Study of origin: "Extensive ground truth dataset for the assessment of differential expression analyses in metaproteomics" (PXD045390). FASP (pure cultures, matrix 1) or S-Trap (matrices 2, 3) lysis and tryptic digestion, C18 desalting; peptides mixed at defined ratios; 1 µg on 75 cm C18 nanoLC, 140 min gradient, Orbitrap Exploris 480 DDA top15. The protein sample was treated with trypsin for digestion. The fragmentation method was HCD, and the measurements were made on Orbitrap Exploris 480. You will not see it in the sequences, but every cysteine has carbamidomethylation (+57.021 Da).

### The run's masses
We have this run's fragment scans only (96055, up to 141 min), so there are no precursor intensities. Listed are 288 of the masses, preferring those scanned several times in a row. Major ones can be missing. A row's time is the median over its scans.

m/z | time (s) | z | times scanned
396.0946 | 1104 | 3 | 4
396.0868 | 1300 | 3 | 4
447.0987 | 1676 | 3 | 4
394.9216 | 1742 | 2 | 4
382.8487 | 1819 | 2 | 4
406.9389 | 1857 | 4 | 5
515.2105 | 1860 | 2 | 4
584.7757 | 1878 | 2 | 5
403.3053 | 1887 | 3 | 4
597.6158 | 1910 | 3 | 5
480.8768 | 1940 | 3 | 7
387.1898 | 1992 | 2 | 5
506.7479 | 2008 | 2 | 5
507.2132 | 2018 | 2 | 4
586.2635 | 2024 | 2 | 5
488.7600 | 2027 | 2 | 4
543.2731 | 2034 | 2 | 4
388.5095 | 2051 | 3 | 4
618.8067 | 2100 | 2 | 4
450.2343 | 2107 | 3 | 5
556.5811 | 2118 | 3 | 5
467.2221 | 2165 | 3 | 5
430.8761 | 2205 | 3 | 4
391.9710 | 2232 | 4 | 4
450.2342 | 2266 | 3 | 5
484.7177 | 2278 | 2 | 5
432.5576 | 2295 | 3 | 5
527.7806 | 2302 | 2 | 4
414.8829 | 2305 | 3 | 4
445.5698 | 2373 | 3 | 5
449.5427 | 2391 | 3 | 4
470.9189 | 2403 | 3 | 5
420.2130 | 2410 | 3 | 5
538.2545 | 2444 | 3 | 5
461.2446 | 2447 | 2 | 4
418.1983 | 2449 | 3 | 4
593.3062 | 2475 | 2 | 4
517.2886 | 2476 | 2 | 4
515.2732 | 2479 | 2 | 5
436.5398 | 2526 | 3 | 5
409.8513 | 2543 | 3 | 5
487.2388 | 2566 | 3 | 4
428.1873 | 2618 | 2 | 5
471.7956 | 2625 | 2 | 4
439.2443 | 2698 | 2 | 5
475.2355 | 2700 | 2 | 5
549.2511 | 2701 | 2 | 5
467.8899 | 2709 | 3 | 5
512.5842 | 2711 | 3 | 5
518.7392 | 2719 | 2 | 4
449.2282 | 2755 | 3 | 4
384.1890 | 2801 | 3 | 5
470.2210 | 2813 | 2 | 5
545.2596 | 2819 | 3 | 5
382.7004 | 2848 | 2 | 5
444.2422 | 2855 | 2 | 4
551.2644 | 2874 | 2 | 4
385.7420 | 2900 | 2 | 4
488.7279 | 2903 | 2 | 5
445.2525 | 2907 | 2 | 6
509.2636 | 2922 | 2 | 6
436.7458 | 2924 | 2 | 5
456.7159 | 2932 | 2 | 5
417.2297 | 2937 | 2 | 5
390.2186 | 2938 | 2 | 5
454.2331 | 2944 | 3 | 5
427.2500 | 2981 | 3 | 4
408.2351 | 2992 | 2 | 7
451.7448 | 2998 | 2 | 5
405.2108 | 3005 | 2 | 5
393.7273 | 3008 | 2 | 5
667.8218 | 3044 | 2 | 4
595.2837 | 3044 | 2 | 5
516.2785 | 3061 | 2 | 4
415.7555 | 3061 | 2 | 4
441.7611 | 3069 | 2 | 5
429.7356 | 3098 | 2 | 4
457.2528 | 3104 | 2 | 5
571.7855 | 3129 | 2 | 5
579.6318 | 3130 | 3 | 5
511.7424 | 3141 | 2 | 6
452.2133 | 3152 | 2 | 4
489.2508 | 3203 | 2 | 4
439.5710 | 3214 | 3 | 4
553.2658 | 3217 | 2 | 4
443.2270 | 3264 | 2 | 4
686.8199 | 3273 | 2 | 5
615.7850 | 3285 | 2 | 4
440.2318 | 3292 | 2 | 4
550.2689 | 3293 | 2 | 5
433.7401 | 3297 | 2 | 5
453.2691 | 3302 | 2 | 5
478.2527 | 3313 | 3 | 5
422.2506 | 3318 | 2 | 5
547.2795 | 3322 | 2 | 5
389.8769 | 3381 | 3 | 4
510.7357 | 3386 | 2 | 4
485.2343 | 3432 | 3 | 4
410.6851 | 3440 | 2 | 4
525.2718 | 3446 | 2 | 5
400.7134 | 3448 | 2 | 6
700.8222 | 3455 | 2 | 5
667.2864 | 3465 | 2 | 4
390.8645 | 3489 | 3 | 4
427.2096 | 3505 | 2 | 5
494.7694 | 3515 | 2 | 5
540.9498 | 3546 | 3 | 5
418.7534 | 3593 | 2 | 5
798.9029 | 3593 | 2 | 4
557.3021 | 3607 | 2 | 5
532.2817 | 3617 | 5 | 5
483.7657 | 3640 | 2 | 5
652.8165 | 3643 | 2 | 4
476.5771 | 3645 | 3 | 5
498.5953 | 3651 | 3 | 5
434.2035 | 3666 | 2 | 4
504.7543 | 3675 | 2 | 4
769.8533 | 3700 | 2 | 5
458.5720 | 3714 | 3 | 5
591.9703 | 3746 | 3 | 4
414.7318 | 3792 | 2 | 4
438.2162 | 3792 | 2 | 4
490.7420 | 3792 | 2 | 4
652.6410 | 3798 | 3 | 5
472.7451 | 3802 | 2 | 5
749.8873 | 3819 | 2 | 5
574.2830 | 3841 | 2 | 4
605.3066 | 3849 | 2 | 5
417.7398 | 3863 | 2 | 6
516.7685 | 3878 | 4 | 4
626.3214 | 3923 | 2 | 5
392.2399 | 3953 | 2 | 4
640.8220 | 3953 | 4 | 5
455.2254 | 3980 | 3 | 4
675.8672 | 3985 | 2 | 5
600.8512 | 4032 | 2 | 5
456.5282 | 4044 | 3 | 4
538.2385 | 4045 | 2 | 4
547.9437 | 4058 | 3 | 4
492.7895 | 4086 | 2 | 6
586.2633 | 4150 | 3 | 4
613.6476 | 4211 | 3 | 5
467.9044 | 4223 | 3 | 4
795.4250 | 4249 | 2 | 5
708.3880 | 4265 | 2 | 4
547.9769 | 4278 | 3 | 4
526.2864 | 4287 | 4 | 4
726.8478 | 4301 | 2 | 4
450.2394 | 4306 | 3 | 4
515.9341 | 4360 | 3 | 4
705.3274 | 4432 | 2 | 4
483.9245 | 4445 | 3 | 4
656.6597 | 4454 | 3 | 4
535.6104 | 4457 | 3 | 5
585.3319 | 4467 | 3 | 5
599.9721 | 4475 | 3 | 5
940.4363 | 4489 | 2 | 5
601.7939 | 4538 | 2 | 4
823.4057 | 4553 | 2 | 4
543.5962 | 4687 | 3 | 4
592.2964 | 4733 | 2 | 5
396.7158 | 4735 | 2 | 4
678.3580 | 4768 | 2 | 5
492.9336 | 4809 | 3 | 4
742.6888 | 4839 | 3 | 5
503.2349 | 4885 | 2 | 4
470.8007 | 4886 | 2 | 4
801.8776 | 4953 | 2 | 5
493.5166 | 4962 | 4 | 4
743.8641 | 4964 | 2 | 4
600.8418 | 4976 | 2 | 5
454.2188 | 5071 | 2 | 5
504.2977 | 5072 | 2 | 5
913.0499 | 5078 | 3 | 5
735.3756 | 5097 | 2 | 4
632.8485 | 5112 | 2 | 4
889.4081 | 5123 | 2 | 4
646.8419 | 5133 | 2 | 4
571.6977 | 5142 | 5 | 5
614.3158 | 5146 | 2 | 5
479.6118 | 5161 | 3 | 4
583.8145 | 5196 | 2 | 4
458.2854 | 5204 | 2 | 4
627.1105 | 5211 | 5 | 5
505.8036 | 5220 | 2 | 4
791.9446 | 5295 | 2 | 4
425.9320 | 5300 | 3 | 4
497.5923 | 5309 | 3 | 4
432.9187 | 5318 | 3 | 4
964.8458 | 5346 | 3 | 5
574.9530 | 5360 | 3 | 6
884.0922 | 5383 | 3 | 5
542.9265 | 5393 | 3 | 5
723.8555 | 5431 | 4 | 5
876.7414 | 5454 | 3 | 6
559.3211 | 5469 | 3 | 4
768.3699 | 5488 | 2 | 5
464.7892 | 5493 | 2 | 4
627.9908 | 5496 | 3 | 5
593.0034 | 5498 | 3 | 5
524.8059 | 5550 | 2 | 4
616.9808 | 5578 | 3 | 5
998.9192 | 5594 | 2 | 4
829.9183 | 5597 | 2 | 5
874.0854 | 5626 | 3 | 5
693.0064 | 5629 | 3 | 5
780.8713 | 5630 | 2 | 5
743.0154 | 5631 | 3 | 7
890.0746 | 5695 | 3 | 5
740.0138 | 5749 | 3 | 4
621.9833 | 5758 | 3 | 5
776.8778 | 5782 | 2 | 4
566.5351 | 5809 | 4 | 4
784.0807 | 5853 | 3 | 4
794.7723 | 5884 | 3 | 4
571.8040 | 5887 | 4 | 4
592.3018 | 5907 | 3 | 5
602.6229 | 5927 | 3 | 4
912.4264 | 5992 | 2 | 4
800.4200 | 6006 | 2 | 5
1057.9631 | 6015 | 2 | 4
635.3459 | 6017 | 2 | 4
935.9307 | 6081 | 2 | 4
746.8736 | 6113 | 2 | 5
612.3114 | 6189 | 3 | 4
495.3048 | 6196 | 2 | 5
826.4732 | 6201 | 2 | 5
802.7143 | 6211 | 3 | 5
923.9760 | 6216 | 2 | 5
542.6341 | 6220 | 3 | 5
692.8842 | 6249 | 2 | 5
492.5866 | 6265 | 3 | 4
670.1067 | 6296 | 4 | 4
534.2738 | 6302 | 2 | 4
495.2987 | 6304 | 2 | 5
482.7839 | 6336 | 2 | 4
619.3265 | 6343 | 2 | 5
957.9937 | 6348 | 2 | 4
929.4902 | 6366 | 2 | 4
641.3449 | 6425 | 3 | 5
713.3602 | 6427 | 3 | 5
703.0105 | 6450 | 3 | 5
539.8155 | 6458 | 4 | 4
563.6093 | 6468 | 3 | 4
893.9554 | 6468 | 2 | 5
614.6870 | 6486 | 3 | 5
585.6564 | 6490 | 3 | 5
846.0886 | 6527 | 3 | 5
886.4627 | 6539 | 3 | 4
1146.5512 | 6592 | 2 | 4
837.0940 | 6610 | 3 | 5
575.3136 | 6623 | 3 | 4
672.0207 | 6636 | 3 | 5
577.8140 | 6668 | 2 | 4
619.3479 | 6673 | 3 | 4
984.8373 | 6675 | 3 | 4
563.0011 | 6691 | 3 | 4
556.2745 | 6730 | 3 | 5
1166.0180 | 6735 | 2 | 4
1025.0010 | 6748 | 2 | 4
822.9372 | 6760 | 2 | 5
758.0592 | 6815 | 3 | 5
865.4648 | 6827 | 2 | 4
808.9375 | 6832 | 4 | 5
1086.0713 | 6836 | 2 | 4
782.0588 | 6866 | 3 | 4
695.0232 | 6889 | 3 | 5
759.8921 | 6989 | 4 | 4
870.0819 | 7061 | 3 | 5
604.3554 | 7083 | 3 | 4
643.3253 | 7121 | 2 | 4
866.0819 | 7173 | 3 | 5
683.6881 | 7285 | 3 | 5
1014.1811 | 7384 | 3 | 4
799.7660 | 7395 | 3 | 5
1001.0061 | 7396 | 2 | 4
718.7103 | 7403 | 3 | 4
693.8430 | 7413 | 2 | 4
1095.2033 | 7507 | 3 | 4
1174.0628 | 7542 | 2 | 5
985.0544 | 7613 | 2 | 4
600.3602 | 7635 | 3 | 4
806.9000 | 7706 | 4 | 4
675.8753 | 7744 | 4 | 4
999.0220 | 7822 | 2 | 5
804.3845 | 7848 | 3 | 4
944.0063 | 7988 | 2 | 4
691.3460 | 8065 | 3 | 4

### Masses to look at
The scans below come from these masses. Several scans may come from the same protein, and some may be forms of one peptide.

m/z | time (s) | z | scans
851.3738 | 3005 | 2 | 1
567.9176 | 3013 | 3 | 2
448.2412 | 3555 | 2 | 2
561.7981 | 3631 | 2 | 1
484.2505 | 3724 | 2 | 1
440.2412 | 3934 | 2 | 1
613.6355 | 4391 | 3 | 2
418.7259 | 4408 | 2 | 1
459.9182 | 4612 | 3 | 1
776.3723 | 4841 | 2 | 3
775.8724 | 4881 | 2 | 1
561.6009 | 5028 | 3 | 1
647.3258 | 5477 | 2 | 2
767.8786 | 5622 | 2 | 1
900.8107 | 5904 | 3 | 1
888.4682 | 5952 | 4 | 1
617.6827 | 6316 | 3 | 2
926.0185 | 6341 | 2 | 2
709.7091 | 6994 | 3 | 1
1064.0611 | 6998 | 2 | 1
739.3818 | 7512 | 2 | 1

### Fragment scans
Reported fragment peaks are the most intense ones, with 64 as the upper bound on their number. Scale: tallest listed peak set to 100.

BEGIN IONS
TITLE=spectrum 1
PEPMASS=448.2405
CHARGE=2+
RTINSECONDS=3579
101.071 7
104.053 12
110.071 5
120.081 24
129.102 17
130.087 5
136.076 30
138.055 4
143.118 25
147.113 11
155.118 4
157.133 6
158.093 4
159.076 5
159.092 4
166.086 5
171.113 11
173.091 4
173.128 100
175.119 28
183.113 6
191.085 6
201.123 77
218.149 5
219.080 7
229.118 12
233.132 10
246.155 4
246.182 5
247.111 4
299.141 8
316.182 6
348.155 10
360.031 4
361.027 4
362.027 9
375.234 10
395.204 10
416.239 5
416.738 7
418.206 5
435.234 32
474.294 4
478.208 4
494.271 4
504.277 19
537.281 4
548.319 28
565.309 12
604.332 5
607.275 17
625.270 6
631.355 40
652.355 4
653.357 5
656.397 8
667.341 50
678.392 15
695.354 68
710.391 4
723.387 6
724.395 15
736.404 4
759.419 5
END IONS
Peak labels:
104.05	Imm-M
136.08	Imm-Y
158.09	y1-17
173.13	a2
175.12	y1
183.11	b2-18
201.12	b2
247.11	int(VM(+15.99))
348.16	b3
416.24	precursor-64(2+)
418.21	y3-17
435.23	y3
548.32	y4
631.36	y5-64
695.35	y5
Peptide matches:
- TVM(+15.99)LPYR 95%
Protein: Glutamine-dependent NAD(+) synthetase (nadE1, Q1MFU6, Rhizobium johnstonii)

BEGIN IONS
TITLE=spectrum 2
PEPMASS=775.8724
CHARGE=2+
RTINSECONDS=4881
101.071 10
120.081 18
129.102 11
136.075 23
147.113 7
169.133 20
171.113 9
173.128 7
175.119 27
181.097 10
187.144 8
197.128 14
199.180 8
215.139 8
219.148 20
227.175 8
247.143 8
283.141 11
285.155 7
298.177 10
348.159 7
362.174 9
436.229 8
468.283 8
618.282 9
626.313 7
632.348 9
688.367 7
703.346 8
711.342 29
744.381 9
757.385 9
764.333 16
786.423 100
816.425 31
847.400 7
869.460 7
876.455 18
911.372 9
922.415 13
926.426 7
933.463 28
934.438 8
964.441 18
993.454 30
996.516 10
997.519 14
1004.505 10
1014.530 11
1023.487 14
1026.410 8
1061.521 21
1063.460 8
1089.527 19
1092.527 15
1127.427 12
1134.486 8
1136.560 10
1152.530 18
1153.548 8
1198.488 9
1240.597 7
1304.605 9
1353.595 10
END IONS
Peak labels:
101.07	Imm-Q
120.08	Imm-F
175.12	y1
219.15	a2
247.14	b2
362.17	b3
436.23	y3
618.28	b6
632.35	y5
786.42	y7
869.46	y8-64
933.46	y8
997.52	y10-64
1004.51	y9
1061.52	y10
1240.60	y12-64
1304.61	y12
Peptide matches:
- VFDQGAM(+15.99)PGPVNFR 99%
Protein: Glutamine-dependent NAD(+) synthetase (nadE1, Q1MFU6, Rhizobium johnstonii)
Apparently also in the isolation window: IPSAVGYQPTLATDM(+15.99)GQM(+15.99)QER [z=3] - b3 298.18, b5 468.28, b7 688.37, y6 764.33, b8 816.43, y7 911.37, b10 1014.53, y10 1198.49

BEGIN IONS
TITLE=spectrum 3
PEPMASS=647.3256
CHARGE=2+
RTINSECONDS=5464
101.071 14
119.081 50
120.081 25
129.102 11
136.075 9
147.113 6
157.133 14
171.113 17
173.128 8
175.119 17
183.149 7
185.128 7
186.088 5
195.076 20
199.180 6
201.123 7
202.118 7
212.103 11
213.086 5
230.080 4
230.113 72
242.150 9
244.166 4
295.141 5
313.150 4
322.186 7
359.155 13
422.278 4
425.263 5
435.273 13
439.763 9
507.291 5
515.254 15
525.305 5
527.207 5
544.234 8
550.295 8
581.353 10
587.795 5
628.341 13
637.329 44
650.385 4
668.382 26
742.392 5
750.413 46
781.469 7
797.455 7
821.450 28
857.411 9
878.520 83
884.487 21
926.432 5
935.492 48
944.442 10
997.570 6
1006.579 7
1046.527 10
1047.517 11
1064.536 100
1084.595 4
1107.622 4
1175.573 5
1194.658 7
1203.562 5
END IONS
Peak labels:
101.07	Imm-Q
120.08	Imm-F
157.13	int(AL-28)
173.13	int(LS-28)
175.12	y1
185.13	int(AL)
186.09	int(NA)
201.12	int(LS)
202.12	a2
212.10	b2-18
213.09	b2-17
230.11	b2
322.19	y2
359.16	b3
435.27	y3
527.21	b5-17
544.23	b5
550.30	y4
587.80	y10-18(2+)
637.33	y5
750.41	y6
821.45	y7
935.49	y8
1046.53	y9-18
1047.52	y9-17
1064.54	y9
1175.57	y10-17
Peptide matches:
- TQENALSDIFR 99%
Protein: Glutamine-dependent NAD(+) synthetase (nadE1, Q1MFU6, Rhizobium johnstonii)
Apparently also in the isolation window: RADATINDSLSFLDFKK [z=3] - y1 147.11, y3 422.28, b5 515.25, b6 628.34, y5 650.39, y6 797.46, b8 857.41, y7 884.49, b9 944.44, y8 997.57, y9 1084.60

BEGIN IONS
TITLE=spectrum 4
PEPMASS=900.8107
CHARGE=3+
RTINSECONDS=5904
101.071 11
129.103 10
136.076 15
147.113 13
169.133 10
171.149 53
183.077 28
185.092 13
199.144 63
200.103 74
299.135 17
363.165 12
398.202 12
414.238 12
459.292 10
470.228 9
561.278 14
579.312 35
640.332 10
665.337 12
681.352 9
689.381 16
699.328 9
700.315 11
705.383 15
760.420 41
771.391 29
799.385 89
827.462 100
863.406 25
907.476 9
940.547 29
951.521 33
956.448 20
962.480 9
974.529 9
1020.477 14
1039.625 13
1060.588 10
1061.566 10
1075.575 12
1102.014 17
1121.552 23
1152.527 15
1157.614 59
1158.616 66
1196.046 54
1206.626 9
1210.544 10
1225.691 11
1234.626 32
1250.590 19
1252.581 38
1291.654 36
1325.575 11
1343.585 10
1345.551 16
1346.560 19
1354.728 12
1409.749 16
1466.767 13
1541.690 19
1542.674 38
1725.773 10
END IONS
Peak labels:
101.07	Imm-Q
129.10	y1-18
147.11	y1
299.14	int(GPSG)
414.24	y7(2+)
470.23	int(PSGEV)
561.28	b10(2+)
681.35	int(PQNIID)
700.32	b5
705.38	y13(2+)
771.39	a6
799.39	b6
827.46	y7
940.55	y8
951.52	y19(2+)
1039.63	y9
1121.55	b10
1225.69	y11
1234.63	b11
1291.65	b12
1409.75	y13
1466.77	y14
Peptide matches:
- WRNENVPPGALGPSGEVIPQNIIDK 90%
Protein: Glutamine-dependent NAD(+) synthetase (nadE1, Q1MFU6, Rhizobium johnstonii)
Apparently also in the isolation window: AQYTMTFDHYSPVPSNVATEIQAK [z=3] - b2 200.10, b3 363.17, y4 459.29, y6 689.38, y7 760.42, y11 1157.61, b11 1345.55

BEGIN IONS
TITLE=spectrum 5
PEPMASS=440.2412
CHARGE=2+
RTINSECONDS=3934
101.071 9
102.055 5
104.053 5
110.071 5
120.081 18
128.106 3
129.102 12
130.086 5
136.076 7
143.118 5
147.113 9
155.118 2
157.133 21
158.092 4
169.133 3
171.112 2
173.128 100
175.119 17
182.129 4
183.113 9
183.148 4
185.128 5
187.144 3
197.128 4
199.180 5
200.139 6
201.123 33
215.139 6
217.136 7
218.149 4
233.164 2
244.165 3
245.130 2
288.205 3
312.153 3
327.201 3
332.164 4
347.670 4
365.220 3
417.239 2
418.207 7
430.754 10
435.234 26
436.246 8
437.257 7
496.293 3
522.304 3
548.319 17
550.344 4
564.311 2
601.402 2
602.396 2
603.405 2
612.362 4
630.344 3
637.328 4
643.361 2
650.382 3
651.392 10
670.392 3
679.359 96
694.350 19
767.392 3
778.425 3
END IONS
Against scan 1, this peptide measures about 16.00 Da lighter. Recurring here: scan 1's b2, y1, y3 and y4. Shifted by that mass: that scan's b3 to 332.16, y5 to 679.36.
Peak labels:
104.05	Imm-M
136.08	Imm-Y
158.09	y1-17
173.13	a2
175.12	y1
183.11	b2-18
201.12	b2
217.14	int(ML-28)
245.13	int(ML)
332.16	b3
418.21	y3-17
435.23	y3
548.32	y4
679.36	y5
778.43	y6
Peptide matches:
- TVMLPYR 99%
Protein: Glutamine-dependent NAD(+) synthetase (nadE1, Q1MFU6, Rhizobium johnstonii)

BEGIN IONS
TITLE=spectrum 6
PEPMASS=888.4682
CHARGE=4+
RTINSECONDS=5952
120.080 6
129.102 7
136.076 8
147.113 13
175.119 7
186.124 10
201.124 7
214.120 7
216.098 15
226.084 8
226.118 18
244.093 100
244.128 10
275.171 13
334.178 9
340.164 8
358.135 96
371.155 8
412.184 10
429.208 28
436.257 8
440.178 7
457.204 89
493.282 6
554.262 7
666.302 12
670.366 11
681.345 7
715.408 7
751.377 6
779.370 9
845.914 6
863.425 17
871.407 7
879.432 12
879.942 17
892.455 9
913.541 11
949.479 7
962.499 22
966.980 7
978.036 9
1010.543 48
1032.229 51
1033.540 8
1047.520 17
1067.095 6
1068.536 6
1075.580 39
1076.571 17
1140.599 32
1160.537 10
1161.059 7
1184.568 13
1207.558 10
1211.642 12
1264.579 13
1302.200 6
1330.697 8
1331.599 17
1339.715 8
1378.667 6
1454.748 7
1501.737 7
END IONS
Peak labels:
129.10	y1-18
147.11	y1
186.12	int(NV-28)
214.12	int(NV)
216.10	a2
226.08	b2-18
226.12	int(PQ)
244.09	b2
244.13	y4(2+)
275.17	y2
340.16	int(PQN)
358.14	b3
371.16	int(PSGE)
429.21	a4
436.26	int(PPGAL)
440.18	b4-17
457.20	b4
554.26	b5
670.37	y12(2+)
751.38	a8
779.37	b8
892.46	b9
949.48	b10
1010.54	y18(2+)
1032.23	y30(3+)
1067.10	y19(2+)
1140.60	y10
1211.64	y11
1339.72	y12
1454.75	y13
Peptide matches:
- NENVPPGALGPSGEVIPQNIIDKAPSAELRPDQK 90%
Protein: Glutamine-dependent NAD(+) synthetase (nadE1, Q1MFU6, Rhizobium johnstonii)

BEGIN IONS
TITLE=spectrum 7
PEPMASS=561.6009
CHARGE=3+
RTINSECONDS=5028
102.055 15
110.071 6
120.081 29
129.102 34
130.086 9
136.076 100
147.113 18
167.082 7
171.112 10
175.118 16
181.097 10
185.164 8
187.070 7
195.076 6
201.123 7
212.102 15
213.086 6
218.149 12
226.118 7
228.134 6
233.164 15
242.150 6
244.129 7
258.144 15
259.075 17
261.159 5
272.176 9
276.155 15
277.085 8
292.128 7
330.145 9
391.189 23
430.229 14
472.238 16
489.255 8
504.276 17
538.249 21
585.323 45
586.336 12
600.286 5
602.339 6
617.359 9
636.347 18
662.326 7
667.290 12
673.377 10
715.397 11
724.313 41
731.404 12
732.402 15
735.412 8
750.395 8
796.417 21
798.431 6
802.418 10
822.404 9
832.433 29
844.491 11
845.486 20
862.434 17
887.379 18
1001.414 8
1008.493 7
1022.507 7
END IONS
Peak labels:
102.06	Imm-E
120.08	Imm-F
129.10	y1-18
130.09	y1-17
136.08	Imm-Y
147.11	y1
187.07	int(GE)
212.10	int(PN)
226.12	b2-18
244.13	b2
258.14	y2-18
276.16	y2
472.24	b4
538.25	y4
585.32	b5
667.29	y5
724.31	y6
796.42	b7
887.38	y7
1001.41	y8
Peptide matches:
- DKIDLPNYGEFDEK 99%
Protein: Glutamine-dependent NAD(+) synthetase (nadE1, Q1MFU6, Rhizobium johnstonii)

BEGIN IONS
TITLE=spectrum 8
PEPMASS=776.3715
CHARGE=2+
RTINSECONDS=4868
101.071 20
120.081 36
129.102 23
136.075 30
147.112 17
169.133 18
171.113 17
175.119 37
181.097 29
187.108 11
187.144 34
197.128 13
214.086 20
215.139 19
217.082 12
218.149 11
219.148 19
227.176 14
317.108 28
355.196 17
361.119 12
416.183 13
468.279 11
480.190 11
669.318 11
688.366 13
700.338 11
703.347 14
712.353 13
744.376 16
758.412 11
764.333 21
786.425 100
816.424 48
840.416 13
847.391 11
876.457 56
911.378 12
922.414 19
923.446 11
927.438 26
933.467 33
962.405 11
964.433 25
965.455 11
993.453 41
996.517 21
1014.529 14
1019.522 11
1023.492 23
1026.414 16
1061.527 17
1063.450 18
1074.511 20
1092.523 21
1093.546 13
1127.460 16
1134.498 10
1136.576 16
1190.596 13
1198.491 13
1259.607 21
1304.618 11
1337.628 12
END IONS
Peak labels:
101.07	Imm-Q
120.08	Imm-F
175.12	y1
219.15	a2
786.43	y7
933.47	y8
1061.53	y10
1304.62	y12
Peptide matches:
- VFDQGAM(+15.99)PGPVNFR with an M+1 precursor 65%
- SNDVIM(+15.99)PQYALER 10%
More than one sequence is compatible with the scan.
Protein: Glutamine-dependent NAD(+) synthetase (nadE1, Q1MFU6, Rhizobium johnstonii), if the peptide is right

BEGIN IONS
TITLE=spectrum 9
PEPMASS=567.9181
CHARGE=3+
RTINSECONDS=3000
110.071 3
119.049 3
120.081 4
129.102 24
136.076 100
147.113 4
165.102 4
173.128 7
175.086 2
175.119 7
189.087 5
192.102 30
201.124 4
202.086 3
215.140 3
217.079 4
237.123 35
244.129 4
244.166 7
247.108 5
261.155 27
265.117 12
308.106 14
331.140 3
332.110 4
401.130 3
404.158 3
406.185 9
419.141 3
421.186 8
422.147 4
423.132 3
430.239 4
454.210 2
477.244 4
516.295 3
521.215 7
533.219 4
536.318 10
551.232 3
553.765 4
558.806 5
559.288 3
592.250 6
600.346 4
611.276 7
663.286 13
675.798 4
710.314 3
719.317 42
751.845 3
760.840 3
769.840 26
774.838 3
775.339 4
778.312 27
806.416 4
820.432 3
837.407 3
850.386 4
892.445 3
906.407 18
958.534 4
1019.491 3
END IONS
Peak labels:
136.08	Imm-Y
173.13	int(SL-28)
175.12	y1
189.09	int(TS)
201.12	int(SL)
217.08	int(SE)
237.12	a2
244.13	int(KD)
247.11	b2-18
265.12	b2
332.11	int(SED)
406.19	y3
419.14	int(SEDS)
521.22	y4
553.77	y10(2+)
592.25	y5
611.28	y11(2+)
663.29	y6
675.80	y12(2+)
710.31	y13-18(2+)
719.32	y13(2+)
760.84	y14-18(2+)
769.84	y14(2+)
778.31	y7
906.41	y8
1019.49	y9
Peptide matches:
- YTSEDSLKDAADCAR 99%
Protein: Glutamine-dependent NAD(+) synthetase (nadE1, Q1MFU6, Rhizobium johnstonii)

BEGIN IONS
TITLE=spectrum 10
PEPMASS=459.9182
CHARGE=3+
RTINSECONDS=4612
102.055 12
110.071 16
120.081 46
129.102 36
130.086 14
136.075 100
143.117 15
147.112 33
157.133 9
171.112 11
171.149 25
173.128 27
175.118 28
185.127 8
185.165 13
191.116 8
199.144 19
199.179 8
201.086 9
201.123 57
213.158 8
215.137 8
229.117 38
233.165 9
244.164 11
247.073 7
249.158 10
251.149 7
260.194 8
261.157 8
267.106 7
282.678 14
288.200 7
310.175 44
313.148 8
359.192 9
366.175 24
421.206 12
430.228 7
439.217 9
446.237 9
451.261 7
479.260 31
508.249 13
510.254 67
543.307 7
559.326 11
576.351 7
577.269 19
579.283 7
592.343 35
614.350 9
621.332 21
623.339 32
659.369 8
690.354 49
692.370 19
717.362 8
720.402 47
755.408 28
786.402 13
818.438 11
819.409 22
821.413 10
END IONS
Peak labels:
102.06	Imm-E
110.07	Imm-H
129.10	y1-18
130.09	y1-17
136.08	Imm-Y
147.11	y1
157.13	int(LA-28)
185.13	int(LA)
201.09	int(AE)
201.12	a2
229.12	b2
251.15	int(HL)
267.11	int(EH)
310.18	y2
366.18	b3
421.21	y3-18
439.22	y3
479.26	b4
510.25	y4
592.34	b5
623.34	y5
755.41	b6
786.40	y6
Peptide matches:
- VEHLLYLAEYK 99%
Protein: Glutamine-dependent NAD(+) synthetase (nadE1, Q1MFU6, Rhizobium johnstonii)

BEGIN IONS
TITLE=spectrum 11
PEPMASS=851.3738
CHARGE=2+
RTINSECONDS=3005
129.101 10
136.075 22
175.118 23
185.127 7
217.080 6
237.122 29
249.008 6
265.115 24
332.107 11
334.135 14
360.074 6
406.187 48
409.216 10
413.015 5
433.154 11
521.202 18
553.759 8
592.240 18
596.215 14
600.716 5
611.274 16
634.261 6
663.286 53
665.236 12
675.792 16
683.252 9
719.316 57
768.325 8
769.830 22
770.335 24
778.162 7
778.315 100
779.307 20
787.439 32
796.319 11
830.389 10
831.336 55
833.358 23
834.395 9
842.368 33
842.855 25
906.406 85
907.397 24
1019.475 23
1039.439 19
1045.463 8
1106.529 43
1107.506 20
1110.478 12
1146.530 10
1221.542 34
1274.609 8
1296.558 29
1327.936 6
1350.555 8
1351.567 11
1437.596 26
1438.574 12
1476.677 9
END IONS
Same neutral mass as scan 9, at another charge and at about the same time. Shared peaks include scan 9's y7, y8, y9, y10(2+), y11(2+), y12(2+), y13(2+) and y14(2+).
Peak labels:
136.08	Imm-Y
175.12	y1
217.08	int(SE)
237.12	a2
265.12	b2
332.11	int(SED)
334.14	b3-18
406.19	y3
433.15	int(TSED)
521.20	y4
553.76	y10(2+)
592.24	y5
596.22	b5
611.27	y11(2+)
663.29	y6
665.24	b6-18
675.79	y12(2+)
683.25	b6
719.32	y13(2+)
769.83	y14(2+)
770.34	y14(2+) M+1
778.32	y7
796.32	b7
842.37	precursor-18(2+)
842.86	precursor-17(2+)
906.41	y8
907.40	b8-17
1019.48	y9
1039.44	b9
1106.53	y10
1110.48	b10
1221.54	y11
1296.56	b12
1437.60	y13
1438.57	b13-18
Peptide matches:
- YTSEDSLKDAADCAR 99%
Protein: Glutamine-dependent NAD(+) synthetase (nadE1, Q1MFU6, Rhizobium johnstonii)

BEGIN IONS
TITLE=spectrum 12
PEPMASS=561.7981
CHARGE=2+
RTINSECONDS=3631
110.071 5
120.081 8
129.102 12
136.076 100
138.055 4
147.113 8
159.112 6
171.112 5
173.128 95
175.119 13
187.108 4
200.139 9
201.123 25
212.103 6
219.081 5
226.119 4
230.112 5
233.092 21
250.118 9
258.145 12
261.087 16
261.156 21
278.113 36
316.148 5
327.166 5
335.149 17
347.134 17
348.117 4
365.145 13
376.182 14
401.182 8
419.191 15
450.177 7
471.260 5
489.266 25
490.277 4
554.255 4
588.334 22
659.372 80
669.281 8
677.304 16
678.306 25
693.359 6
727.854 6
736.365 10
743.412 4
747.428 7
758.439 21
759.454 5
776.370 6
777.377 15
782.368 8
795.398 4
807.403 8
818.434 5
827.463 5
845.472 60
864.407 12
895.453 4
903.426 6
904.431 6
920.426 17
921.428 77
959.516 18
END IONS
Peak labels:
129.10	y1-18
136.08	Imm-Y
147.11	y1
171.11	int(VA)
187.11	y2-17
250.12	a2
261.09	b2-17
261.16	y3
278.11	b2
347.13	b3-18
348.12	b3-17
365.15	b3
376.18	y4
471.26	y5-18
489.27	y5
588.33	y6
659.37	y7
758.44	y8
827.46	y9-18
845.47	y9
959.52	y10
Peptide matches:
- YNSVAVLDGGK 90%
Protein: Glutamine-dependent NAD(+) synthetase (nadE1, Q1MFU6, Rhizobium johnstonii)
Apparently also in the isolation window: SLGSVNLDCR [z=2] - y1 175.12, b2 201.12, b3 258.15, y2 335.15, y3 450.18, y5 677.30, y6 776.37, y8 920.43

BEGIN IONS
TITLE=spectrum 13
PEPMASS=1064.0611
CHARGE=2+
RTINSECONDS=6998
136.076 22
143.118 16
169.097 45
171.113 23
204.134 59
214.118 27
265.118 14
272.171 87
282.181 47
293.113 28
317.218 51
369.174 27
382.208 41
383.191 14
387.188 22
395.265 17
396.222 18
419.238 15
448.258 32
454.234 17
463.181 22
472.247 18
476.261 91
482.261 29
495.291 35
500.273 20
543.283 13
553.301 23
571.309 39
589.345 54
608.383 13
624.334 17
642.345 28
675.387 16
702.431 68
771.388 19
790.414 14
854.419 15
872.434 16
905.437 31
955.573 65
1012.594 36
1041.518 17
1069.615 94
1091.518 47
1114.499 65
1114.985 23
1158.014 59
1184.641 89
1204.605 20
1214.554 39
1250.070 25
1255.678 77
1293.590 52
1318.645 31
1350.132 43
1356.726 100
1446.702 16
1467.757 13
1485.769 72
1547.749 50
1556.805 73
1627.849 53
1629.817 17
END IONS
Peak labels:
143.12	a2
171.11	b2
272.17	y2
369.17	b4-18
387.19	b4
419.24	y3
476.26	y4
482.26	b5-18
500.27	b5
553.30	b6-18
571.31	b6
589.35	y5
624.33	b7-18
642.35	b7
702.43	y6
771.39	b8
854.42	b9-18
872.43	b9
955.57	y9
1012.59	y10
1069.62	y11
1184.64	y12
1255.68	y13
1356.73	y14
1467.76	y15-18
1485.77	y15
1556.81	y16
1627.85	y17
Peptide matches:
- AVESLAAETADGGPGVIIGFPR 99%
Protein: Glutamine-dependent NAD(+) synthetase (nadE1, Q1MFU6, Rhizobium johnstonii)
Apparently also in the isolation window: YESTVTQNLWDDGAVMLGK [z=2] - y2 204.13, b2 293.11, y3 317.22, y4 448.26, y7 675.39, y8 790.41, y9 905.44, y10 1091.52, y11 1204.61, y12 1318.65, y13 1446.70, y14 1547.75

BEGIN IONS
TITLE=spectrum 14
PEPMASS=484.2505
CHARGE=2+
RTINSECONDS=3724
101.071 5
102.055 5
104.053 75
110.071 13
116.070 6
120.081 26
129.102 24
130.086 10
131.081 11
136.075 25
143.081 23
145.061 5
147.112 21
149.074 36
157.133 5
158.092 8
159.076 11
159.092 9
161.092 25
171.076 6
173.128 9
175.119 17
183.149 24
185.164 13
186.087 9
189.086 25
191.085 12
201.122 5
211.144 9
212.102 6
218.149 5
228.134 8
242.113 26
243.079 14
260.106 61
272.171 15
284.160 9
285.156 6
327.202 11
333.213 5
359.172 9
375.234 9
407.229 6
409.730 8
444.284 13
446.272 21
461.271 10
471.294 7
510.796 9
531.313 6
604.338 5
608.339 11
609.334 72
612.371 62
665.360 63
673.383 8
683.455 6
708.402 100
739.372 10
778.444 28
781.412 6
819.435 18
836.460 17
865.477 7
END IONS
Peak labels:
101.07	Imm-Q
104.05	Imm-M
136.08	Imm-Y
158.09	y1-17
175.12	y1
243.08	b2-17
260.11	b2
359.17	b3
375.23	y3
409.73	y7-18(2+)
446.27	y4
609.33	y5
708.40	y6
819.44	y7-17
836.46	y7
Peptide matches:
- MQVYALSR 45%
- MQVYAISR 45%
The sequence fits with Ile and with Leu.
Protein: Glutamine-dependent NAD(+) synthetase (nadE1, Q1MFU6, Rhizobium johnstonii)
Apparently also in the isolation window: TSIGFGASVK [z=2] - y1 147.11, b2 189.09, y3 333.21, y5 461.27, y6 608.34, y7 665.36, y8 778.44, y9 865.48

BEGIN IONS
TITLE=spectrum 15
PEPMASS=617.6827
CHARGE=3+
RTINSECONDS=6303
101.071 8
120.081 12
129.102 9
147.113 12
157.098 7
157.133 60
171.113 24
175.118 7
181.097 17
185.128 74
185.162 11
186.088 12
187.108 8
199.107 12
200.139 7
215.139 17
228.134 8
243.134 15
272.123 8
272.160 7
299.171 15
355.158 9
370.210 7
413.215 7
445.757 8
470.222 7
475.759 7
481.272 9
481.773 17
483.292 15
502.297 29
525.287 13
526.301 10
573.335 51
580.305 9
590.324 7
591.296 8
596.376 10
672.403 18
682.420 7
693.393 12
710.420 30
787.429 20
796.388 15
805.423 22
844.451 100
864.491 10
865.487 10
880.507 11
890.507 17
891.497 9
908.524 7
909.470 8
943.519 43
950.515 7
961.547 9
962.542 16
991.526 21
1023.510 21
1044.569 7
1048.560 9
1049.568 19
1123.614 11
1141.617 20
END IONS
Peak labels:
101.07	Imm-Q
129.10	y1-18
147.11	y1
157.10	int(VG)
157.13	a2
171.11	int(IG)
181.10	int(PT-18)
185.13	b2
186.09	int(GQ)
199.11	int(PT)
200.14	y2-18
228.13	int(LN)
272.12	int(VGD)
299.17	int(IGQ)
370.21	int(AIGQ)
413.22	int(GQLN)
470.22	int(PTVGD)
483.29	b5
502.30	y5
573.34	y6
596.38	b6
672.40	y7
682.42	a7
693.39	b7-17
710.42	b7
787.43	y8
844.45	y9
890.51	b9-18
891.50	b9-17
908.52	b9
943.52	y10
1044.57	y11
1123.61	y12-18
1141.62	y12
Peptide matches:
- IAIGQLNPTVGDVAGNLAK 99%
Protein: Glutamine-dependent NAD(+) synthetase (nadE1, Q1MFU6, Rhizobium johnstonii)

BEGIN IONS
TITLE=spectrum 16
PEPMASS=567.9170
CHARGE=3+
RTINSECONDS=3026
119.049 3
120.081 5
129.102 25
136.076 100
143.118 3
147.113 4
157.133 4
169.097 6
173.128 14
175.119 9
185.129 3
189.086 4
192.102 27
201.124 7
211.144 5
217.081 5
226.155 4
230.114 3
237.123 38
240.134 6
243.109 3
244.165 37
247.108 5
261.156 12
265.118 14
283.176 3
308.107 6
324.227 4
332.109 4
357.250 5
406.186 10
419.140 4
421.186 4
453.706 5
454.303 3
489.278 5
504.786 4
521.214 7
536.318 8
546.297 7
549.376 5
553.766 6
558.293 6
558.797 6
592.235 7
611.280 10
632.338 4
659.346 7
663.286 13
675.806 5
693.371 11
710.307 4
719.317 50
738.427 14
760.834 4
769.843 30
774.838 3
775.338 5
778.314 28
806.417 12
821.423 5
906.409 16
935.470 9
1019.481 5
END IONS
The same precursor as scan 9 and at about the same time. The peaks in common include scan 9's y6, y7, y8, y10(2+), y11(2+), y12(2+), y13(2+) and y14(2+).
Peak labels:
136.08	Imm-Y
175.12	y1
189.09	int(TS)
217.08	int(SE)
237.12	a2
247.11	b2-18
265.12	b2
332.11	int(SED)
406.19	y3
419.14	int(SEDS)
453.71	y8(2+)
521.21	y4
553.77	y10(2+)
611.28	y11(2+)
663.29	y6
675.81	y12(2+)
710.31	y13-18(2+)
719.32	y13(2+)
760.83	y14-18(2+)
769.84	y14(2+)
778.31	y7
906.41	y8
Peptide matches:
- YTSEDSLKDAADCAR 99%
Protein: Glutamine-dependent NAD(+) synthetase (nadE1, Q1MFU6, Rhizobium johnstonii)
Apparently also in the isolation window: SLNQFQTAAR [z=2] - b2 201.12, y5 546.30, y6 693.37, y7 821.42, y8 935.47

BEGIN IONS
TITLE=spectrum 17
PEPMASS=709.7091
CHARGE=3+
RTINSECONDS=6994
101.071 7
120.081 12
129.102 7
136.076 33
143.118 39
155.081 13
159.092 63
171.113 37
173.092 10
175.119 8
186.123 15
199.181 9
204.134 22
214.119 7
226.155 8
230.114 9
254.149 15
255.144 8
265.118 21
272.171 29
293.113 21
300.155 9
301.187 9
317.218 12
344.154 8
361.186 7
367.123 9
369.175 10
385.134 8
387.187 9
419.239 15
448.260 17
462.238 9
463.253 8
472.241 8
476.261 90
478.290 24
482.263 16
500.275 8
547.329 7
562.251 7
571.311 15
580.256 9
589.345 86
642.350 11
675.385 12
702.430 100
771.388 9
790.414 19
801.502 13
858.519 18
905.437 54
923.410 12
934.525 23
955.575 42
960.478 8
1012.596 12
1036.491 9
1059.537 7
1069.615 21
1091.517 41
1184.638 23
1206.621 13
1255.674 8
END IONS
Same neutral mass as scan 13, in a different charge state and at about the same time. Recurring here: scan 13's y4, y5, y6, y9, y10, y11, y12 and y13.
Peak labels:
120.08	Imm-F
143.12	a2
155.08	int(GP)
171.11	b2
173.09	int(TA)
175.12	y1
254.15	int(PGV)
255.14	y2-17
272.17	y2
300.16	b3
369.18	b4-18
387.19	b4
419.24	y3
476.26	y4
478.29	y9(2+)
482.26	b5-18
500.28	b5
571.31	b6
589.35	y5
642.35	b7
702.43	y6
771.39	b8
801.50	y7
858.52	y8
955.58	y9
1012.60	y10
1069.62	y11
1184.64	y12
1255.67	y13
Peptide matches:
- AVESLAAETADGGPGVIIGFPR 99%
Protein: Glutamine-dependent NAD(+) synthetase (nadE1, Q1MFU6, Rhizobium johnstonii)
Apparently also in the isolation window: YESTVTQNLWDDGAVMLGK [z=3] - y2 204.13, b2 293.11, y3 317.22, y4 448.26, y5 547.33, y7 675.39, y8 790.41, y9 905.44, b8 923.41, b9 1036.49, y10 1091.52

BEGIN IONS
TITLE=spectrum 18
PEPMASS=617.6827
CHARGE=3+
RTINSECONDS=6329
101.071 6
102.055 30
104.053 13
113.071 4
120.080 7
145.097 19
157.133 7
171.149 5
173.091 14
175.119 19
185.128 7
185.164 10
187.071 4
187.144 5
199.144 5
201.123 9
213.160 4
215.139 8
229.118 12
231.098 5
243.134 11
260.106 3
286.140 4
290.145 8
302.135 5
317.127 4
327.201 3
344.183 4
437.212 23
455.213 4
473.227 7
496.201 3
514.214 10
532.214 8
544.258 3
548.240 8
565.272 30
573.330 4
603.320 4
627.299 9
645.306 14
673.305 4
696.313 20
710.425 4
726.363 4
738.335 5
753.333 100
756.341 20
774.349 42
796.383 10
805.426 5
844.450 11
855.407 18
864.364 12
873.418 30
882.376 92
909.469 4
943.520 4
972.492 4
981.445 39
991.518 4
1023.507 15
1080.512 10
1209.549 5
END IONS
The same precursor as scan 15 and at about the same time. Recurring here: scan 15's b2, b7, y6, y9 and y10.
Peak labels:
101.07	Imm-Q
157.13	a2
185.13	b2
201.12	y2-17
573.33	y6
710.43	b7
844.45	y9
943.52	y10
Peptide matches:
- IAIGQLNPTVGDVAGNLAK 90%
Protein: Glutamine-dependent NAD(+) synthetase (nadE1, Q1MFU6, Rhizobium johnstonii)
Apparently also in the isolation window: TAETELEVVEGMQFDR [z=3] - b2 173.09, y1 175.12, y2 290.15, b3 302.14, y3 437.21, y4 565.27, b6 645.31, y5 696.31, y6 753.33, b7 774.35, b8 873.42, y7 882.38, b9 972.49, y8 981.45, y9 1080.51, y10 1209.55

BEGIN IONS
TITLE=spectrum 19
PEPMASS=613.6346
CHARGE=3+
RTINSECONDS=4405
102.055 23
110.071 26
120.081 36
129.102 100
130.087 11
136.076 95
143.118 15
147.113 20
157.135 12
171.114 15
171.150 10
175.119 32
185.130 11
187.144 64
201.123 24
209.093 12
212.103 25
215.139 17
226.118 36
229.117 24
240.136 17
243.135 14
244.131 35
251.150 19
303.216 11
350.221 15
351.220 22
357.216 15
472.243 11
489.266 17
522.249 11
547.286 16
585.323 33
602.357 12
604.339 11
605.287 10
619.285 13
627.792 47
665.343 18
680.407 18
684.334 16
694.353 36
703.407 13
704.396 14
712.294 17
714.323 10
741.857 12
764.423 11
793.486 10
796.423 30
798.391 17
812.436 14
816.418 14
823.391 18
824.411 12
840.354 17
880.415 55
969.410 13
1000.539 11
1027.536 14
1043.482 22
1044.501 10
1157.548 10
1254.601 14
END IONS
Against scan 7, this peptide measures about 156.10 Da heavier. Shared peaks include scan 7's b2, b4, b5 and b7. Moved by the same mass: scan 7's y1 to 303.22 (y2 here), y4 to 694.35 (y5 here), y5 to 823.39 (y6 here), y6 to 880.42 (y7 here), y7 to 1043.48 (y8 here).
Peak labels:
102.06	Imm-E
120.08	Imm-F
136.08	Imm-Y
175.12	y1
201.12	int(ID-28)
212.10	int(PN)
226.12	b2-18
229.12	int(ID)
244.13	b2
303.22	y2
357.22	b3
472.24	b4
522.25	y8(2+)
547.29	y4
585.32	b5
619.29	y10-17(2+)
627.79	y10(2+)
665.34	b6-17
684.33	y11(2+)
694.35	y5
741.86	y12(2+)
796.42	b7
798.39	y13(2+)
823.39	y6
880.42	y7
1043.48	y8
Peptide matches:
- DKIDLPNYGEFDEKR 99%
Protein: Glutamine-dependent NAD(+) synthetase (nadE1, Q1MFU6, Rhizobium johnstonii)

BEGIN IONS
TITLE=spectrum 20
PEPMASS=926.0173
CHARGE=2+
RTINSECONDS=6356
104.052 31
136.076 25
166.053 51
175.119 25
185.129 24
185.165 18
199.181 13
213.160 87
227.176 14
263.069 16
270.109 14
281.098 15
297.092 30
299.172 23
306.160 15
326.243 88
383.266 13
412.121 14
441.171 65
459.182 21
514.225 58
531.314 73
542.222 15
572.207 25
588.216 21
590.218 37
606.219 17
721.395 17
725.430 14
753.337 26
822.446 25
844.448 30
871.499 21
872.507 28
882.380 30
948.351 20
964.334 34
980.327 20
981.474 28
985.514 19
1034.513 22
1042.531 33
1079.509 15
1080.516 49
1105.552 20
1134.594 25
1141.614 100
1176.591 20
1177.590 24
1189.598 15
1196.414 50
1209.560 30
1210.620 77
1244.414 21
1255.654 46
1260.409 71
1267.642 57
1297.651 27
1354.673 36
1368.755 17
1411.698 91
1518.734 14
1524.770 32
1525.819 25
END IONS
Peak labels:
136.08	Imm-Y
175.12	y1
185.17	a2
213.16	b2
326.24	b3
721.40	y7
822.45	y8
985.51	y9
1042.53	y10
1210.62	y12
1267.64	y13
1354.67	y14
1411.70	y15
1524.77	y16
Peptide matches:
- VLIIGSGPAGYTAAVYAAR with an M+1 precursor 90%

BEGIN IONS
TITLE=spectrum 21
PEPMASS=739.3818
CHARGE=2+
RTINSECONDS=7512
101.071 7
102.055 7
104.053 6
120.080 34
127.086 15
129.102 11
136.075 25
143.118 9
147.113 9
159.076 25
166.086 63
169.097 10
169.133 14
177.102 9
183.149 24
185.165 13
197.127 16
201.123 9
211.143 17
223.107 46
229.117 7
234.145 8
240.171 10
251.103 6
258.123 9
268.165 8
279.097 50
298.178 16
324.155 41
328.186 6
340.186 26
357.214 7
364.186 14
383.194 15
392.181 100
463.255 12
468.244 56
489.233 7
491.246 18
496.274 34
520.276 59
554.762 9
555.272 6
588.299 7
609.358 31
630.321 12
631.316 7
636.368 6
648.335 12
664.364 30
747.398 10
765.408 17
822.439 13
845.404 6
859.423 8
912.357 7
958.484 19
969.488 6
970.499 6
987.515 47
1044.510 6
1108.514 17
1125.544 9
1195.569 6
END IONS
Peak labels:
101.07	Imm-Q
102.06	Imm-E
120.08	Imm-F
136.08	Imm-Y
159.08	int(TG)
166.09	y1
169.13	int(VP-28)
183.15	int(PI-28)
197.13	int(VP)
201.12	int(VT)
211.14	int(PI)
223.11	y2
229.12	int(DI)
251.10	a2
279.10	b2
324.16	y3
328.19	int(DIV)
340.19	int(PIE)
364.19	a3
392.18	b3
463.26	a4
468.24	int(PIEQ)
491.25	b4
520.28	y5
588.30	b5
630.32	y6-18
648.34	y6
664.36	int(PIEQPV)
958.48	b8
987.52	y9
Peptide matches:
- YDIVPIEQPVTGF 99%
Protein: Glutamine-dependent NAD(+) synthetase (nadE1, Q1MFU6, Rhizobium johnstonii)

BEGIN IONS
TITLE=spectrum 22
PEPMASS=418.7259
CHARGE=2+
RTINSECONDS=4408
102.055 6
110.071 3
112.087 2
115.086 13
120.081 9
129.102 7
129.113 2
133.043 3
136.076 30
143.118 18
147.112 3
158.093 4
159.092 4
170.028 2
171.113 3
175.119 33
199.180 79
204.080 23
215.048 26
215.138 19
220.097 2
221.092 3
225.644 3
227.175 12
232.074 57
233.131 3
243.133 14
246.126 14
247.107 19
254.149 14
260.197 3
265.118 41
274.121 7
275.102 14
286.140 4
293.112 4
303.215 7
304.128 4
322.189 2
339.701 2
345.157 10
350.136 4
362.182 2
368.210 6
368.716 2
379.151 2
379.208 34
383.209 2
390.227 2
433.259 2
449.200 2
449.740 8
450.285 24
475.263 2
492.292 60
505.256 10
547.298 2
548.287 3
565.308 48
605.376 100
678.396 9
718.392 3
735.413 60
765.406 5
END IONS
Peak labels:
112.09	Imm-R-17
120.08	Imm-F
129.11	Imm-R
133.04	Imm-C(cam)
158.09	y1-17
175.12	y1
204.08	a2
232.07	b2
322.19	y2
345.16	b3
362.18	y3-17
379.21	y3
383.21	y6(2+)
475.26	y4-17
492.29	y4
605.38	y5
765.41	y6
Peptide matches:
- ACLLGFR 99%
Protein: Glutamine-dependent NAD(+) synthetase (nadE1, Q1MFU6, Rhizobium johnstonii)
Apparently also in the isolation window: LIEYGIDFKR [z=3] - b2 227.18, y2 303.22, y3 450.29, y4 565.31, y5 678.40, y6 735.41

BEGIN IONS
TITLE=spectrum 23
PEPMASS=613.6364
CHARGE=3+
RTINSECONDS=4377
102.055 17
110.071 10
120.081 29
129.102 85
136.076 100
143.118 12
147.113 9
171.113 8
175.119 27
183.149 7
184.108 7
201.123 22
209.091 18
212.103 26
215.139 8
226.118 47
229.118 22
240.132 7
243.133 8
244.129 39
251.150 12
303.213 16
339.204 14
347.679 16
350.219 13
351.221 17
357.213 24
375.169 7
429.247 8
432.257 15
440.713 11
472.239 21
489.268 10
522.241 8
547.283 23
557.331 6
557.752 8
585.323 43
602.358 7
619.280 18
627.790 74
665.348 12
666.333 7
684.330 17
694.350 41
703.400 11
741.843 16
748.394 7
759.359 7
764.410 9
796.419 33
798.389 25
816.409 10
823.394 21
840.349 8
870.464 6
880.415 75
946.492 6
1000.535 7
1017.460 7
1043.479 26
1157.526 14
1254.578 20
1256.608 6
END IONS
Same precursor as scan 19 and at about the same time. Shared peaks include scan 19's y6, y7, y8, y8(2+), y10(2+), y11(2+), y12(2+) and y13(2+).
Peak labels:
102.06	Imm-E
120.08	Imm-F
136.08	Imm-Y
175.12	y1
184.11	int(PN-28)
201.12	int(ID-28)
212.10	int(PN)
226.12	b2-18
229.12	int(ID)
244.13	b2
303.21	y2
339.20	b3-18
347.68	y5(2+)
357.21	b3
375.17	int(PNY)
432.26	y3
440.71	y7(2+)
472.24	b4
522.24	y8(2+)
547.28	y4
557.33	a5
585.32	b5
619.28	y10-17(2+)
627.79	y10(2+)
665.35	b6-17
684.33	y11(2+)
694.35	y5
741.84	y12(2+)
796.42	b7
798.39	y13(2+)
823.39	y6
880.42	y7
1043.48	y8
1157.53	y9
1254.58	y10
Peptide matches:
- DKIDLPNYGEFDEKR 99%
Protein: Glutamine-dependent NAD(+) synthetase (nadE1, Q1MFU6, Rhizobium johnstonii)

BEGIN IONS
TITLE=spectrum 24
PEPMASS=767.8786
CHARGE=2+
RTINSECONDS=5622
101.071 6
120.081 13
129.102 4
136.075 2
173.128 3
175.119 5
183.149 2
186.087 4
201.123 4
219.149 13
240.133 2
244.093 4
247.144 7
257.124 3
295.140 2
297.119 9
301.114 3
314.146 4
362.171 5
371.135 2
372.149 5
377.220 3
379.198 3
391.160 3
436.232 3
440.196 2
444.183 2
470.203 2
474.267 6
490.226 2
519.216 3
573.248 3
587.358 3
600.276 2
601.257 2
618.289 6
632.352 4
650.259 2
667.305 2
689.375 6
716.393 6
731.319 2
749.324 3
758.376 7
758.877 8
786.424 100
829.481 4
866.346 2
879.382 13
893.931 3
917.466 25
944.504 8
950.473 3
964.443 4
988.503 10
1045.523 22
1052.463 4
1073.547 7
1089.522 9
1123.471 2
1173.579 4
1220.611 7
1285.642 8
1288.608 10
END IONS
Relative to scan 2, this peptide measures about 15.99 Da lighter. Recurring here: scan 2's b2, b3, b6, y1, y3, y5 and y7. Moved by the same mass: scan 2's y8 to 917.47, y9 to 988.50, y10 to 1045.52, y12 to 1288.61.
Peak labels:
101.07	Imm-Q
120.08	Imm-F
175.12	y1
219.15	a2
244.09	int(DQ)
247.14	b2
257.12	int(QGA)
301.11	int(DQG)
362.17	b3
372.15	int(DQGA)
391.16	int(FDQ)
436.23	y3
490.23	b4
600.28	b6-18
601.26	b6-17
618.29	b6
632.35	y5
689.38	y6
731.32	b7-18
749.32	b7
758.88	precursor-18(2+)
786.42	y7
917.47	y8
988.50	y9
1045.52	y10
1173.58	y11
1288.61	y12
Peptide matches:
- VFDQGAMPGPVNFR 99%
Protein: Glutamine-dependent NAD(+) synthetase (nadE1, Q1MFU6, Rhizobium johnstonii)
Apparently also in the isolation window: QGQFEDIEIGIER [z=2] - b2 186.09, b3 314.15, y4 474.27, y6 716.39, y7 829.48, y8 944.50, y9 1073.55, y10 1220.61

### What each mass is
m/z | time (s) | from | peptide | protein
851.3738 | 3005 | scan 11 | YTSEDSLKDAADCAR | nadE1
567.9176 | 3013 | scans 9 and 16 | YTSEDSLKDAADCAR | nadE1
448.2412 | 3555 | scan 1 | TVM(+15.99)LPYR | nadE1
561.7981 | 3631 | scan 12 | YNSVAVLDGGK | nadE1
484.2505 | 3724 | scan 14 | MQVYALSR (I or L uncertain) | nadE1
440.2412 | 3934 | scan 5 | TVMLPYR | nadE1
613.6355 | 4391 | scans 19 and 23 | DKIDLPNYGEFDEKR | nadE1
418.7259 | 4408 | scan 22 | ACLLGFR | nadE1
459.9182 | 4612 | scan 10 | VEHLLYLAEYK | nadE1
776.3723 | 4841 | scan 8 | VFDQGAM(+15.99)PGPVNFR with an M+1 precursor (uncertain) | nadE1, if the peptide is right
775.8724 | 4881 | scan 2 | VFDQGAM(+15.99)PGPVNFR | nadE1
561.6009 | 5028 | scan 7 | DKIDLPNYGEFDEK | nadE1
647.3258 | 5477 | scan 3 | TQENALSDIFR | nadE1
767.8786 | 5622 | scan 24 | VFDQGAMPGPVNFR | nadE1
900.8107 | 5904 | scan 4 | WRNENVPPGALGPSGEVIPQNIIDK | nadE1
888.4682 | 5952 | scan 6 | NENVPPGALGPSGEVIPQNIIDKAPSAELRPDQK | nadE1
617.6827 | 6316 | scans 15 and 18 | IAIGQLNPTVGDVAGNLAK | nadE1
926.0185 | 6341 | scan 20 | VLIIGSGPAGYTAAVYAAR with an M+1 precursor | -
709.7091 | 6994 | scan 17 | AVESLAAETADGGPGVIIGFPR | nadE1
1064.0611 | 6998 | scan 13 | AVESLAAETADGGPGVIIGFPR | nadE1
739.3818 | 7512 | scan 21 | YDIVPIEQPVTGF | nadE1

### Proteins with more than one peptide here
- Scans 1, 2, 3, 4, 5, 6, 7, 9, 10, 11, 12, 13, 14, 15, 16, 17, 18, 19, 21, 22, 23 and 24: 15 peptides of Glutamine-dependent NAD(+) synthetase (nadE1, Q1MFU6, Rhizobium johnstonii). These scans cover residues 2-31, 75-96, 103-113, 119-147, 278-284, 323-344, 350-362, 435-478 and 519-529 of its 559 residues. Scan 8 may belong here too.